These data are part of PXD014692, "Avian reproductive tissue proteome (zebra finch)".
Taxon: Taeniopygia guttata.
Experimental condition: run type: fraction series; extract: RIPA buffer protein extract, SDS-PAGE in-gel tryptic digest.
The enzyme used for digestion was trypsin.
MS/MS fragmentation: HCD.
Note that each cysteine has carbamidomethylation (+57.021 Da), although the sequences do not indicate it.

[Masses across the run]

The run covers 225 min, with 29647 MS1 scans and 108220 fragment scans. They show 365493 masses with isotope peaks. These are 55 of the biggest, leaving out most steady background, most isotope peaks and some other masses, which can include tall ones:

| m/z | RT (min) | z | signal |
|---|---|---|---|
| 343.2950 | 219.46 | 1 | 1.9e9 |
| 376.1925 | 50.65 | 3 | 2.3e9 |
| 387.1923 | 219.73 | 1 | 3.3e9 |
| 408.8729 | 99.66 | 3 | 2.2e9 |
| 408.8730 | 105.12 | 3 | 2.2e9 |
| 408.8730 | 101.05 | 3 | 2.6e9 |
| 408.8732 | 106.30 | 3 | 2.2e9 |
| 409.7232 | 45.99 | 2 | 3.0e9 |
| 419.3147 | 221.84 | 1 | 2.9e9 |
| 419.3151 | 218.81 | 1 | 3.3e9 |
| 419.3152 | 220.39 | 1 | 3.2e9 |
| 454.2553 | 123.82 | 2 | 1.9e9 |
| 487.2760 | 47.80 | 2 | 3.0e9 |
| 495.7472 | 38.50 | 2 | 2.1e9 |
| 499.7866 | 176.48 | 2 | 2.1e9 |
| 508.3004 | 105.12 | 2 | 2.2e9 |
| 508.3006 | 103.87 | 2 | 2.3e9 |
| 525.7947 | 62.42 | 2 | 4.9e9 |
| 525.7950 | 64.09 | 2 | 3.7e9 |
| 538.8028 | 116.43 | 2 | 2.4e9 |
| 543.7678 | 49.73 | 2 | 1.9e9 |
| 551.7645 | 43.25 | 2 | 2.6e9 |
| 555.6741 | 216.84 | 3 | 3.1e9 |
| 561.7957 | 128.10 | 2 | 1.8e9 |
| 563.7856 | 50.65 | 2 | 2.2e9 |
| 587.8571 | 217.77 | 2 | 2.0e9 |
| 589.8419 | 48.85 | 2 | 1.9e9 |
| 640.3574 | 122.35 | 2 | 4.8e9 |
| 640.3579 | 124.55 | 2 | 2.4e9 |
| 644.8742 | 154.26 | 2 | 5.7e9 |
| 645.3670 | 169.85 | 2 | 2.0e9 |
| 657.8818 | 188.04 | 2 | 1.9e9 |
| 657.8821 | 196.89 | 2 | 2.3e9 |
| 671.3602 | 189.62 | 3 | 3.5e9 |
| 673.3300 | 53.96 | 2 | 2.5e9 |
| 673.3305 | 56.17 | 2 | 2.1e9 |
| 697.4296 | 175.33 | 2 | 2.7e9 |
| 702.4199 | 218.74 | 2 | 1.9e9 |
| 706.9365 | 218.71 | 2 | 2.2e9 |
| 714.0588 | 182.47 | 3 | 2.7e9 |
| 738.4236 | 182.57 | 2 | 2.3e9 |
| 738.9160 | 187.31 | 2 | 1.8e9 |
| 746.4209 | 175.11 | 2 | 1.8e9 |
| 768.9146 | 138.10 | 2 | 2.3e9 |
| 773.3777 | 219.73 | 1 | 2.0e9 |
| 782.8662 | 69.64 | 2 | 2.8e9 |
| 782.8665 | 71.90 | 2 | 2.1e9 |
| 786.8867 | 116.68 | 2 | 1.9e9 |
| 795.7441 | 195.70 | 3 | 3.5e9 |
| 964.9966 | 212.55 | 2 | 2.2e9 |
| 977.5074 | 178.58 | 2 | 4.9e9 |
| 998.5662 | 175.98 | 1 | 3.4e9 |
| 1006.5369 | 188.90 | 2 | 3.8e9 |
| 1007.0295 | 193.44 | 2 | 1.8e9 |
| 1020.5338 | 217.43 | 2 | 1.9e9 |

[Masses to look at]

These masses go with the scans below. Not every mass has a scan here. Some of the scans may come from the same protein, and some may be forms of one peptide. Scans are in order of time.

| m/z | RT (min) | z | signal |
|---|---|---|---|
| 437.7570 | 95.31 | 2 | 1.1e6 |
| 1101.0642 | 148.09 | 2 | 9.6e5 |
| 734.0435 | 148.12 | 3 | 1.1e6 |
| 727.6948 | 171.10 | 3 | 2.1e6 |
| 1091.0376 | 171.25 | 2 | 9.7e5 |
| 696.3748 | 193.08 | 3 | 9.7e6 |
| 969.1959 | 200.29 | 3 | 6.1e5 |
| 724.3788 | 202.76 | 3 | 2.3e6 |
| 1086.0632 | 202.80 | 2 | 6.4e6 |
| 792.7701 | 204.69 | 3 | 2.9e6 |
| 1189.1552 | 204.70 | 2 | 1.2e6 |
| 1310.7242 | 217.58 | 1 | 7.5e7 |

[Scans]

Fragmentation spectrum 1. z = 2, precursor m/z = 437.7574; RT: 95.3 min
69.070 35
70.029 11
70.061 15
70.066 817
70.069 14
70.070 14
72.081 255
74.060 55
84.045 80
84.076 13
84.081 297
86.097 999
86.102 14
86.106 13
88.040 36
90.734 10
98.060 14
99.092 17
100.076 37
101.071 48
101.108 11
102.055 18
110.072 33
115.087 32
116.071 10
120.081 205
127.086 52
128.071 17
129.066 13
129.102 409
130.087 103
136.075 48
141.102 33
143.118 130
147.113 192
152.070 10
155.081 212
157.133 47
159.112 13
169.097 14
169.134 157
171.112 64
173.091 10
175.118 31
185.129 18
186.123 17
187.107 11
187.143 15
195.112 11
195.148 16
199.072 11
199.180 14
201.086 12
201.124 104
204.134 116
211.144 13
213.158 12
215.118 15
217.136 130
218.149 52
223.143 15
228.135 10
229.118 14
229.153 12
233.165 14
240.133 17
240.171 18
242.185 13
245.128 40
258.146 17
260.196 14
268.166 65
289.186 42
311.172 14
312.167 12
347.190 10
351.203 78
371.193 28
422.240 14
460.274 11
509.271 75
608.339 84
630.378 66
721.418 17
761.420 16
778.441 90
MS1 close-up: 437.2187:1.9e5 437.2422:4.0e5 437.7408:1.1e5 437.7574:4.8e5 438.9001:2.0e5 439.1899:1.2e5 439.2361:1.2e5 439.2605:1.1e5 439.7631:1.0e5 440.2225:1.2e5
Shortlist:
  LMGLEALK [0.55]
  anything else [0.45]
Fragment matches: 84.045 (imm(E-H2O)) | 84.081 (imm(K-NH3)) | 86.097 (imm(L/I)) | 101.108 (imm(K)) | 102.055 (imm(E)) | 129.102 (y1-H2O) | 130.087 (y1-NH3) | 147.113 (y1) | 217.136 (a2) | 242.185 (y2-H2O) | 245.128 (b2) | 260.196 (y2) | 371.193 (internal-GLEA) | 460.274 (y4) | 630.378 (y6) | 761.420 (y7)

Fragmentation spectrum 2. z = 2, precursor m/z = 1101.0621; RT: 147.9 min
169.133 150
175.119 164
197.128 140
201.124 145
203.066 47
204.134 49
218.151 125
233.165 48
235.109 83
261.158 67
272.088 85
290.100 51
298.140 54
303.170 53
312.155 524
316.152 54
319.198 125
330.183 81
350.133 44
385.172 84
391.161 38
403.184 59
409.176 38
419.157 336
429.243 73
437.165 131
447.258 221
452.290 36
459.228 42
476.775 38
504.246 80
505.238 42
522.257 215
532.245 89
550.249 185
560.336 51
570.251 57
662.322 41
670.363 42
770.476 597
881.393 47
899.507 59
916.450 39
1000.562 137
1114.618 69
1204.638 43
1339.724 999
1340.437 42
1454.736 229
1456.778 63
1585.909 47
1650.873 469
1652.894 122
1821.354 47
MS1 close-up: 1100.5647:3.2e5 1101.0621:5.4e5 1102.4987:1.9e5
Shortlist:
  ISDSFPVDPQNTEPLIQTAK picked at isotope +1 [0.99]
Fragment matches: 169.133 (internal-PV-CO) | 197.128 (internal-PV) | 201.124 (b2) | 203.066 (internal-SD) | 218.151 (y2) | 235.109 (internal-SF) | 272.088 (internal-SDS-H2O) | 290.100 (internal-SDS) | 298.140 (b3-H2O) | 312.155 (internal-PVD) | 316.152 (b3) | 319.198 (y3) | 350.133 (internal-DSF) | 385.172 (b4-H2O) | 403.184 (b4) | 429.243 (y4-H2O) | 437.165 (internal-SDSF) | 447.258 (y4) | 452.290 (internal-PLIQ) | 459.228 (internal-FPVD) | 522.257 (a5) | 532.245 (b5-H2O) | 550.249 (b5) | 560.336 (y5) | 570.251 (internal-PQNTE) | 670.363 (y12++) | 770.476 (y7) | 899.507 (y8) | 1000.562 (y9) | 1114.618 (y10) | 1339.724 (y12) | 1454.736 (y13) | 1650.873 (y15)

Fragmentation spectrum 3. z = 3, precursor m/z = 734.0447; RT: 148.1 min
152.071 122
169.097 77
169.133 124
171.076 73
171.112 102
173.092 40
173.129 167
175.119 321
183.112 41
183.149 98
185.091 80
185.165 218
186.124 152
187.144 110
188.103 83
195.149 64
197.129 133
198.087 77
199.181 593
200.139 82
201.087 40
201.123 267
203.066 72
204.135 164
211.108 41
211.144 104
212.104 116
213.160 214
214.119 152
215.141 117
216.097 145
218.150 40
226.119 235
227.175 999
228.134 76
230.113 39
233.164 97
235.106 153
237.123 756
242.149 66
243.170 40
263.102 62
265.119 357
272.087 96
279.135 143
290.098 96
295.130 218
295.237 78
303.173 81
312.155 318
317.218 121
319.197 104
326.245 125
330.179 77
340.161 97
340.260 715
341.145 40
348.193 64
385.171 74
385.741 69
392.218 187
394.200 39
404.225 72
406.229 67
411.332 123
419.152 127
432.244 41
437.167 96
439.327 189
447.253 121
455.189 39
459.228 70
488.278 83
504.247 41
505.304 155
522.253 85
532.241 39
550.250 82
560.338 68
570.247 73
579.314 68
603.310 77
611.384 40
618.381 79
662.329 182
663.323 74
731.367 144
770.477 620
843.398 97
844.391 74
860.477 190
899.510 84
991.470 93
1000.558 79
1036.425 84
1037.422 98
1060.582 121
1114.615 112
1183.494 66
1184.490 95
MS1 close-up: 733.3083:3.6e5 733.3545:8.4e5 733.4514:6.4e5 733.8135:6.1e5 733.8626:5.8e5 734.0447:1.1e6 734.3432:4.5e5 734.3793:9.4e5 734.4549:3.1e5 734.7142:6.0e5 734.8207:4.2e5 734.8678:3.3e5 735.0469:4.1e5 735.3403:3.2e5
Shortlist:
  ISDSFPVDPQNTEPLIQTAK [0.90]
Fragment matches: 173.129 (a2) | 183.112 (b2-H2O) | 200.139 (y2-H2O) | 201.123 (b2) | 218.150 (y2) | 319.197 (y3) | 385.171 (b4-H2O) | 385.741 (y7++) | 447.253 (y4) | 522.253 (a5) | 532.241 (b5-H2O) | 550.250 (b5) | 560.338 (y5) | 770.477 (y7) | 899.510 (y8) | 1000.558 (y9) | 1114.615 (y10)

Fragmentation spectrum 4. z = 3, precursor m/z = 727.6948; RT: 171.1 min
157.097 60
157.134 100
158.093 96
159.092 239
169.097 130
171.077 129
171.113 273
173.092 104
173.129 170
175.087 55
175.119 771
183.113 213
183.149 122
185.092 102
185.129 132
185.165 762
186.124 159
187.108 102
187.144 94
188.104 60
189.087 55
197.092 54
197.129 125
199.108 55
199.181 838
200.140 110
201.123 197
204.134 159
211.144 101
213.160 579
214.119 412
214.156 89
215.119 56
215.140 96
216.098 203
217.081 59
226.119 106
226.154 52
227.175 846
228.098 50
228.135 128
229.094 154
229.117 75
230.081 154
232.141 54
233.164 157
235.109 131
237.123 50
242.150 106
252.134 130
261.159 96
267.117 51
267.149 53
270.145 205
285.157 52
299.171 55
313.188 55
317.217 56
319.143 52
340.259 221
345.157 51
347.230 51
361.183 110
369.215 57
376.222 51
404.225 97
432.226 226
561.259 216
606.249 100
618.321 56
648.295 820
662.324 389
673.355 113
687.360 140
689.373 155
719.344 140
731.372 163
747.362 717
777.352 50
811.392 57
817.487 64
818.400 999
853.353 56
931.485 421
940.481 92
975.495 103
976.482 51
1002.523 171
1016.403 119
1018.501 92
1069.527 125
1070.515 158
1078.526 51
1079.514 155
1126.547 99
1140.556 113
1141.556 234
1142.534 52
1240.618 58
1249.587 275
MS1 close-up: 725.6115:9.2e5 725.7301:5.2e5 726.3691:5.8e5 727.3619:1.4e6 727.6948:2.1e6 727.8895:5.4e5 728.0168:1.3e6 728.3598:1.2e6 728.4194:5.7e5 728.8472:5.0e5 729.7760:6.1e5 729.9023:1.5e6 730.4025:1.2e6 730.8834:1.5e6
Shortlist:
  IVYGGGAAEISCALAVSEAADR picked at isotope +1 [0.99]
Fragment matches: 158.093 (y1-NH3) | 175.119 (y1) | 185.165 (a2) | 213.160 (b2) | 345.157 (internal-CAL) | 361.183 (y3) | 376.222 (b3) | 432.226 (y4) | 561.259 (y5) | 618.321 (b7) | 648.295 (y6) | 689.373 (b8) | 747.362 (y7) | 818.400 (b9) | 931.485 (b10) | 1002.523 (y10) | 1249.587 (b13)

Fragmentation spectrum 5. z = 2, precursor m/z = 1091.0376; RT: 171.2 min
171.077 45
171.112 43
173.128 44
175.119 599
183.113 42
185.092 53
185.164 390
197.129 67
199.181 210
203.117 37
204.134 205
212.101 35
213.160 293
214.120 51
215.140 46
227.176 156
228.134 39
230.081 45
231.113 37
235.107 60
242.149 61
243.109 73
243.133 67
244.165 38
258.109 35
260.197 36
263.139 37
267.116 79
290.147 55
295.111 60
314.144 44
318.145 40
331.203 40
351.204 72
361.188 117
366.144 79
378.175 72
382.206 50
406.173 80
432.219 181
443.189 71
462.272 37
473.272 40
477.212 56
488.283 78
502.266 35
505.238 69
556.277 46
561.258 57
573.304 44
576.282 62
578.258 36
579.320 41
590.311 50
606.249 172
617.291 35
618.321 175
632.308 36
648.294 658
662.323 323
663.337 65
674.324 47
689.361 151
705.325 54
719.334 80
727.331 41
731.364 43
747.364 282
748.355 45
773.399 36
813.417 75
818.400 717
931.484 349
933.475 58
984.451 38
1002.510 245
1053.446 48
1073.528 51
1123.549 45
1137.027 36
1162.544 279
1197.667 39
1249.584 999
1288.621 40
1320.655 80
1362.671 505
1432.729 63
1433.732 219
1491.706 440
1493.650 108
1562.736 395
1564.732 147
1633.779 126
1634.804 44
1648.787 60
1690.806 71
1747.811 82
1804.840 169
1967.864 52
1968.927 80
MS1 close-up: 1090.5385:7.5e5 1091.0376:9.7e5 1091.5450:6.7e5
Shortlist:
  IVYGGGAAEISCALAVSEAADR picked at isotope +1 [0.99]
Fragment matches: 171.112 (internal-AV) | 175.119 (y1) | 185.164 (a2) | 213.160 (b2) | 215.140 (internal-EI-CO) | 243.109 (internal-GGGA) | 243.133 (internal-EI) | 258.109 (internal-AAD) | 263.139 (internal-VY) | 290.147 (y2) | 361.188 (y3) | 432.219 (y4) | 561.258 (y5) | 618.321 (b7) | 648.294 (y6) | 689.361 (b8) | 747.364 (y7) | 818.400 (b9) | 931.484 (b10) | 984.451 (y20++) | 1002.510 (y10) | 1162.544 (y11) | 1249.584 (b13) | 1362.671 (b14) | 1433.732 (b15) | 1491.706 (y14) | 1562.736 (y15) | 1633.779 (y16) | 1690.806 (y17) | 1747.811 (y18) | 1804.840 (y19)

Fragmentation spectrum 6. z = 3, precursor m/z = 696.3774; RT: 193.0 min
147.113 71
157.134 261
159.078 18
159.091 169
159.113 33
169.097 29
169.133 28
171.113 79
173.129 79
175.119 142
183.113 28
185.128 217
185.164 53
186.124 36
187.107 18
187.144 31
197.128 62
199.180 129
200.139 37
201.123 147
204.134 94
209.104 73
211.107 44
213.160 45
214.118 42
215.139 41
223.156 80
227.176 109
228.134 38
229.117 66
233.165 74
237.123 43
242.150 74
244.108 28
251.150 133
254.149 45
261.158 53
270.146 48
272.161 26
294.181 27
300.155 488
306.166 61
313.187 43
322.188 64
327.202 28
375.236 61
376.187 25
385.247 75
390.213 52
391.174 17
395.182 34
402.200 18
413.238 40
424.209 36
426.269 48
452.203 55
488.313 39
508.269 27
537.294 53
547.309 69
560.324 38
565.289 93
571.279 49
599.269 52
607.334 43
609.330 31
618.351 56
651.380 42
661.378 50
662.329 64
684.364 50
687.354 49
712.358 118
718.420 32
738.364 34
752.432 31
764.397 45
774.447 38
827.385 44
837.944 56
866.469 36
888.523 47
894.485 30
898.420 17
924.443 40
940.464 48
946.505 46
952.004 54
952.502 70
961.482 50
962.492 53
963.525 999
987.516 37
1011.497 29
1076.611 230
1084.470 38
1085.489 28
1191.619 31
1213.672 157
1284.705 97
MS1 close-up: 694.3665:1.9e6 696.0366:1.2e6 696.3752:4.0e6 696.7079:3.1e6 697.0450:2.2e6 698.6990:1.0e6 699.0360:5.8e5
Shortlist:
  LADLFGWAHLPNTYITVR [0.99]
Fragment matches: 157.134 (a2) | 159.091 (imm(W)) | 173.129 (internal-TV-CO) | 175.119 (y1) | 183.113 (internal-TV-H2O) | 185.128 (b2) | 187.144 (internal-IT-CO) | 197.128 (internal-IT-H2O) | 201.123 (internal-TV) | 209.104 (internal-AH) | 215.139 (internal-IT) | 223.156 (internal-HL-CO) | 229.117 (internal-DL) | 233.165 (internal-LF-CO) | 244.108 (internal-GW) | 251.150 (internal-HL) | 261.158 (internal-LF) | 272.161 (a3) | 300.155 (b3) | 322.188 (internal-AHL) | 375.236 (y3) | 376.187 (internal-DLF) | 385.247 (a4) | 391.174 (internal-FGW) | 395.182 (internal-WAH) | 413.238 (b4) | 452.203 (internal-GWAH) | 488.313 (y4) | 508.269 (internal-WAHL) | 607.334 (y10++) | 651.380 (y5) | 752.432 (y6) | 764.397 (y13++) | 837.944 (y14++) | 866.469 (y7) | 894.485 (y15++) | 946.505 (y8-NH3) | 952.004 (y16++) | 952.502 (y16++ isotope) | 963.525 (y8) | 987.516 (y17++) | 1011.497 (b9) | 1076.611 (y9) | 1213.672 (y10) | 1284.705 (y11)

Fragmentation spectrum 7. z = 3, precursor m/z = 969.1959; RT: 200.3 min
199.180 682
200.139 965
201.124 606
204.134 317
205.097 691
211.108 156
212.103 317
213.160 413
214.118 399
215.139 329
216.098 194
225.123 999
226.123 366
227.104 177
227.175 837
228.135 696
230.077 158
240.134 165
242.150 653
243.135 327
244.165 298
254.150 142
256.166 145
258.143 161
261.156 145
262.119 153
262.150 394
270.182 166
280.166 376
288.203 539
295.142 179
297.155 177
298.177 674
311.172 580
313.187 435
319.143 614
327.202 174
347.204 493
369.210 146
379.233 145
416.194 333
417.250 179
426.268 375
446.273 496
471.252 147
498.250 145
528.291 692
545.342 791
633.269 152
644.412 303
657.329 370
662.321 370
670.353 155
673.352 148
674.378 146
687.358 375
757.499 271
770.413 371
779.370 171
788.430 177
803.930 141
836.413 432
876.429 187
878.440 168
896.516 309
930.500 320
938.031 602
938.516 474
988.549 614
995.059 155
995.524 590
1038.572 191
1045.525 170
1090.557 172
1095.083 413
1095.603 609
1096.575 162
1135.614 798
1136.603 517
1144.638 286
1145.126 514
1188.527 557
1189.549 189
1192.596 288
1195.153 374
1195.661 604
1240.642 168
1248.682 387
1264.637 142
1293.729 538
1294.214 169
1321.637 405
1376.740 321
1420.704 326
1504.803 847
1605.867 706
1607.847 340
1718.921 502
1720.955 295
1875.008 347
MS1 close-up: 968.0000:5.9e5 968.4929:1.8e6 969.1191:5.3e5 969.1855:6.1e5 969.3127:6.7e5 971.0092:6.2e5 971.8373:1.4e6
Shortlist:
  GFNPVTVNSLGVLTGAQLFSLNKEELR picked at isotope +2 [0.95]
Fragment matches: 205.097 (b2) | 240.134 (internal-SLG-H2O) | 258.143 (internal-SLG) | 270.182 (internal-LGV) | 280.166 (internal-PVT-H2O) | 288.203 (y2) | 298.177 (internal-PVT) | 311.172 (internal-NPV) | 313.187 (internal-AQL) | 319.143 (b3) | 416.194 (b4) | 417.250 (y3) | 674.378 (y5) | 770.413 (y6-H2O) | 788.430 (y6) | 938.031 (y17++) | 988.549 (y8) | 1095.083 (y20++) | 1135.614 (y9) | 1144.638 (y21++) | 1195.153 (y22++) | 1195.661 (y22++ isotope) | 1248.682 (y10) | 1376.740 (y11) | 1504.803 (y13) | 1605.867 (y14) | 1718.921 (y15) | 1875.008 (y17)

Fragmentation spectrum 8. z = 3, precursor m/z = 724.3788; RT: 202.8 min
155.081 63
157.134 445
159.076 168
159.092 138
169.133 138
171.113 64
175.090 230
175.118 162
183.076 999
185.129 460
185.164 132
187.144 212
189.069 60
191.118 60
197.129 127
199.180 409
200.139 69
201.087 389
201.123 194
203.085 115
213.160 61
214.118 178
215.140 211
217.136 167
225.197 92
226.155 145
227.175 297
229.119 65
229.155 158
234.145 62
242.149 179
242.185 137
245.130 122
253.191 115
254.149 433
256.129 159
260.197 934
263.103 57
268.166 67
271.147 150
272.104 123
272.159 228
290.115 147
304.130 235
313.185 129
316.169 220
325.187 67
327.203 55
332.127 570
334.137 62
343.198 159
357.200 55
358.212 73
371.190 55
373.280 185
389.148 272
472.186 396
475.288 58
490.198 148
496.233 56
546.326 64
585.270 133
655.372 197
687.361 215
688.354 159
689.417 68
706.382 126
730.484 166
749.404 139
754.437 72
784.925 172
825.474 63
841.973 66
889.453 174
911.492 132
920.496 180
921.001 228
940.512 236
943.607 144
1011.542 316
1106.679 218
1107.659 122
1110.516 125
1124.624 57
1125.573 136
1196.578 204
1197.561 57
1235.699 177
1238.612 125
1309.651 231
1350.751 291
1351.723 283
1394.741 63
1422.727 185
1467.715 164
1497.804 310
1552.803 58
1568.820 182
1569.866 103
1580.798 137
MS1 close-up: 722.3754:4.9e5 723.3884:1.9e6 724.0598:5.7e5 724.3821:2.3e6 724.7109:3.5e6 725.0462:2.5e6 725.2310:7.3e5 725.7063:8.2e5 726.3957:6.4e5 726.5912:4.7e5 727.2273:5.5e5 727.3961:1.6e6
Shortlist:
  [Acetyl]-SAMGTLAFDEYGRPFLILK [0.99]
Fragment matches: 183.076 (b2-H2O) | 187.144 (y3++) | 201.087 (b2) | 242.185 (y2-H2O) | 254.149 (internal-GTL-H2O) | 260.197 (y2) | 272.104 (internal-MGT-H2O) | 272.159 (internal-GTL) | 290.115 (internal-MGT) | 304.130 (a3) | 332.127 (b3) | 334.137 (internal-AFD) | 343.198 (internal-GTLA) | 358.212 (internal-PFL) | 373.280 (y3) | 389.148 (b4) | 472.186 (b5-H2O) | 490.198 (b5) | 585.270 (b6-H2O) | 730.484 (y6) | 749.404 (y12++) | 784.925 (y13++) | 911.492 (y16-H2O++) | 920.496 (y16++) | 921.001 (y16++ isotope) | 943.607 (y8) | 1106.679 (y9) | 1235.699 (y10) | 1350.751 (y11) | 1497.804 (y12)

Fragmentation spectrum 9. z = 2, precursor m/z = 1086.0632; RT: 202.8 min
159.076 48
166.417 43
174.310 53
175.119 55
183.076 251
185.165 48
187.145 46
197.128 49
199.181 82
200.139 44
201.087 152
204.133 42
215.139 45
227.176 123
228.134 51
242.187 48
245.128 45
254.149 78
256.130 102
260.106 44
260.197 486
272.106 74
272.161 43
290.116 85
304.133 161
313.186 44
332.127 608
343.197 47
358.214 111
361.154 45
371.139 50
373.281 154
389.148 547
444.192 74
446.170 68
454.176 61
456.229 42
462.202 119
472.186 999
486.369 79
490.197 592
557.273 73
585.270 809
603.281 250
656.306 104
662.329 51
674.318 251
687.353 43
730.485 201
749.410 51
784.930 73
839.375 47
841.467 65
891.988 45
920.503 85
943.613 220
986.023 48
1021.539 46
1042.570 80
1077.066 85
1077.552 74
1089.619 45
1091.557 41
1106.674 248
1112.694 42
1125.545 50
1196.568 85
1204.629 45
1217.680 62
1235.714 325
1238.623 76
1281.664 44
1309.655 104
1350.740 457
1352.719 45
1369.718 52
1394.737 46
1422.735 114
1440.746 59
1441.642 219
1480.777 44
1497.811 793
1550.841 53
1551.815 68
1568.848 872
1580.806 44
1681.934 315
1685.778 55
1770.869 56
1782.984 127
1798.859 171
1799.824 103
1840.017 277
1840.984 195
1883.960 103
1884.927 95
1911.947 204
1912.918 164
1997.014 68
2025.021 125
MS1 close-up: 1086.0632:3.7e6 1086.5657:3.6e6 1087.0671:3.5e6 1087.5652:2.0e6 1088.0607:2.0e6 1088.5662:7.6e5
The same neutral mass as scan 8, in a different charge state and at about the same time. Shared peaks include scan 8's y8, y9, y10, y11, y12, y12++, y13++ and y16++.
Shortlist:
  [Acetyl]-SAMGTLAFDEYGRPFLILK [0.99]
Fragment matches: 159.076 (internal-GT) | 183.076 (b2-H2O) | 187.145 (internal-TL-CO) | 197.128 (internal-TL-H2O) | 199.181 (internal-LI-CO) | 201.087 (b2) | 215.139 (internal-TL) | 227.176 (internal-LI) | 242.187 (y2-H2O) | 245.128 (internal-PF) | 254.149 (internal-GTL-H2O) | 260.106 (internal-AMG) | 260.197 (y2) | 272.106 (internal-MGT-H2O) | 272.161 (internal-GTL) | 290.116 (internal-MGT) | 304.133 (a3) | 332.127 (b3) | 343.197 (internal-GTLA) | 358.214 (internal-PFL) | 361.154 (a4) | 371.139 (b4-H2O) | 373.281 (y3) | 389.148 (b4) | 462.202 (a5) | 472.186 (b5-H2O) | 486.369 (y4) | 490.197 (b5) | 585.270 (b6-H2O) | 603.281 (b6) | 656.306 (b7-H2O) | 674.318 (b7) | 730.485 (y6) | 749.410 (y12++) | 784.930 (y13++) | 841.467 (y14++) | 891.988 (y15++) | 920.503 (y16++) | 943.613 (y8) | 986.023 (y17++) | 1021.539 (y18++) | 1077.066 (p-H2O++) | 1077.552 (p-NH3++) | 1106.674 (y9) | 1235.714 (y10) | 1350.740 (y11) | 1441.642 (b13) | 1480.777 (y12-NH3) | 1497.811 (y12) | 1550.841 (y13-H2O) | 1551.815 (y13-NH3) | 1568.848 (y13) | 1681.934 (y14) | 1685.778 (b15) | 1782.984 (y15) | 1798.859 (b16) | 1840.017 (y16) | 1911.947 (b17) | 1997.014 (a18) | 2025.021 (b18)

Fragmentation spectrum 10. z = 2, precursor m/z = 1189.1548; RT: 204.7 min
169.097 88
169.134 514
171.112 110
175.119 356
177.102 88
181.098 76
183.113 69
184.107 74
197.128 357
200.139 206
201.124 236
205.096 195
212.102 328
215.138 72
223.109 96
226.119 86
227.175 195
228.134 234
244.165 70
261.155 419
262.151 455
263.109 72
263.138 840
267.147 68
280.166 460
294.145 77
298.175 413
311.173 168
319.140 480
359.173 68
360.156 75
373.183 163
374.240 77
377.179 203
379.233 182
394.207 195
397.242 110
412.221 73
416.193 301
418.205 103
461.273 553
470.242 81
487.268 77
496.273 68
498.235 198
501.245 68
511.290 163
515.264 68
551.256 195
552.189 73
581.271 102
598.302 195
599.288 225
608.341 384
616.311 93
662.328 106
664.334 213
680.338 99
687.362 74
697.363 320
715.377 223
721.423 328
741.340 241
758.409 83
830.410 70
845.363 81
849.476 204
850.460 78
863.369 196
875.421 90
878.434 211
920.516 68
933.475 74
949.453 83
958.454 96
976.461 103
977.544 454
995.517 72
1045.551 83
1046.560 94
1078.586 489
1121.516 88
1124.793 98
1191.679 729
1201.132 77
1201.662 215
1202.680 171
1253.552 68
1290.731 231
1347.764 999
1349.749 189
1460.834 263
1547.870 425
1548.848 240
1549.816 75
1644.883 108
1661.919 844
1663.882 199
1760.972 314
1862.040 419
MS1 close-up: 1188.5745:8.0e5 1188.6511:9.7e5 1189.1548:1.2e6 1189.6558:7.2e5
Shortlist:
  GFNPVTVNSLGVLTGAQLFSLNK picked at isotope +1 [0.99]
Fragment matches: 169.134 (internal-PV-CO) | 171.112 (internal-LG) | 177.102 (a2) | 183.113 (internal-VT-H2O) | 184.107 (internal-NP-CO) | 197.128 (internal-PV) | 200.139 (internal-LN-CO) | 201.124 (internal-VT) | 205.096 (b2) | 212.102 (internal-NP) | 215.138 (internal-LT) | 228.134 (internal-LN) | 261.155 (y2) | 280.166 (internal-PVT-H2O) | 298.175 (internal-PVT) | 311.173 (internal-NPV) | 319.140 (b3) | 359.173 (internal-FNP) | 374.240 (y3) | 397.242 (internal-PVTV) | 412.221 (internal-NPVT) | 416.193 (b4) | 461.273 (y4) | 487.268 (a5) | 498.235 (b5-NH3) | 511.290 (internal-PVTVN) | 515.264 (b5) | 598.302 (b6-H2O) | 599.288 (b6-NH3) | 608.341 (y5) | 616.311 (b6) | 697.363 (b7-H2O) | 715.377 (b7) | 721.423 (y6) | 849.476 (y7) | 920.516 (y8) | 977.544 (y9) | 1078.586 (y10) | 1191.679 (y11) | 1290.731 (y12) | 1347.764 (y13) | 1460.834 (y14) | 1547.870 (y15) | 1644.883 (y16-NH3) | 1661.919 (y16) | 1760.972 (y17) | 1862.040 (y18)

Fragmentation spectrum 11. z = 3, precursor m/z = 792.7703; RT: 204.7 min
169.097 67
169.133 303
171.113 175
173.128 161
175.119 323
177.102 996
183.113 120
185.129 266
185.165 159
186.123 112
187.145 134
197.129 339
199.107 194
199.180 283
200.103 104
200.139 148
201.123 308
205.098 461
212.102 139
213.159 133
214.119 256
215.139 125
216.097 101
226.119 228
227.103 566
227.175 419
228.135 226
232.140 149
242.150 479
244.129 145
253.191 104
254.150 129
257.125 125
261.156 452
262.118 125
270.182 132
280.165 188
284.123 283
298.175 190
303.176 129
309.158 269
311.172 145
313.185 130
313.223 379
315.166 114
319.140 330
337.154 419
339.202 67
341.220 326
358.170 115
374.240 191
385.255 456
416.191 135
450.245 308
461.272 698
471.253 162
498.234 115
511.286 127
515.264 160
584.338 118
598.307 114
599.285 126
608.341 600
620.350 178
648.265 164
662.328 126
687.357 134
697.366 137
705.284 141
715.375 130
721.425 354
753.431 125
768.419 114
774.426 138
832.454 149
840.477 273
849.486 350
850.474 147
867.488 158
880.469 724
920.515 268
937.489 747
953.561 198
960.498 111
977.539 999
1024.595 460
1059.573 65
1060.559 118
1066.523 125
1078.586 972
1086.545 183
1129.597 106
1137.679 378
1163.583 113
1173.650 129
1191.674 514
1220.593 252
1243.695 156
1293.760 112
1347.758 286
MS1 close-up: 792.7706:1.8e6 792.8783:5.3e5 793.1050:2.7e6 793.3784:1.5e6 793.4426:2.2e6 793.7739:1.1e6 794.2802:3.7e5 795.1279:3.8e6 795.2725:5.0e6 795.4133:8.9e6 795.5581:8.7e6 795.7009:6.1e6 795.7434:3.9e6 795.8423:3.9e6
Shortlist:
  GFNPVTVNSLGVLTGAQLFSLNK [0.99]
Fragment matches: 177.102 (a2) | 205.098 (b2) | 244.129 (y2-NH3) | 257.125 (internal-GAQ) | 261.156 (y2) | 270.182 (internal-LGV) | 280.165 (internal-PVT-H2O) | 298.175 (internal-PVT) | 311.172 (internal-NPV) | 313.185 (internal-AQL) | 315.166 (internal-TVN) | 319.140 (b3) | 358.170 (internal-TGAQ) | 374.240 (y3) | 416.191 (b4) | 461.272 (y4) | 498.234 (b5-NH3) | 511.286 (internal-PVTVN) | 515.264 (b5) | 598.307 (b6-H2O) | 599.285 (b6-NH3) | 608.341 (y5) | 697.366 (b7-H2O) | 715.375 (b7) | 721.425 (y6) | 832.454 (y7-NH3) | 849.486 (y7) | 920.515 (y8) | 977.539 (y9) | 1078.586 (y10) | 1086.545 (b11) | 1173.650 (y11-H2O) | 1191.674 (y11) | 1347.758 (y13)

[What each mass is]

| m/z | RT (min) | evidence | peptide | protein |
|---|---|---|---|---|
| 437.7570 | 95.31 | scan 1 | LMGLEALK (uncertain) | CCT5, if the peptide is right |
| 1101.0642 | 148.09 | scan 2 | ISDSFPVDPQNTEPLIQTAK picked at isotope +1 | CCT5 |
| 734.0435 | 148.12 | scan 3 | ISDSFPVDPQNTEPLIQTAK | CCT5 |
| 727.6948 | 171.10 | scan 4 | IVYGGGAAEISCALAVSEAADR picked at isotope +1 | CCT5 |
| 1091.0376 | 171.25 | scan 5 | IVYGGGAAEISCALAVSEAADR picked at isotope +1 | CCT5 |
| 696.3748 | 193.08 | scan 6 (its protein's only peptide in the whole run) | LADLFGWAHLPNTYITVR | ADD3 (rests on one peptide) |
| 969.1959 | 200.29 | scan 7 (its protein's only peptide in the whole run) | GFNPVTVNSLGVLTGAQLFSLNKEELR picked at isotope +2 | EPS8 (rests on one peptide) |
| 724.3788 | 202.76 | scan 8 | [Acetyl]-SAMGTLAFDEYGRPFLILK | CCT5 |
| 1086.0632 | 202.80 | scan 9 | [Acetyl]-SAMGTLAFDEYGRPFLILK | CCT5 |
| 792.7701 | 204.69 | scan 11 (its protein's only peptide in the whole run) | GFNPVTVNSLGVLTGAQLFSLNK | EPS8 (rests on one peptide) |
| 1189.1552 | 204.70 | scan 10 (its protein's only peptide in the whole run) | GFNPVTVNSLGVLTGAQLFSLNK picked at isotope +1 | EPS8 (rests on one peptide) |
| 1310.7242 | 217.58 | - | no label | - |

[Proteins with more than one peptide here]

- Scans 2, 3, 4, 5, 8 and 9: 3 peptides of T-complex protein 1 subunit epsilon (CCT5, A0A674HGJ6). These scans cover residues 2-20, 151-170 and 418-439 of its 541 residues. Scan 1 may belong here too.
- Scans 7, 10 and 11: 2 peptides of Epidermal growth factor receptor kinase substrate 8 (EPS8, A0A674H4H1). These scans cover residues 752-778 of its 836 residues.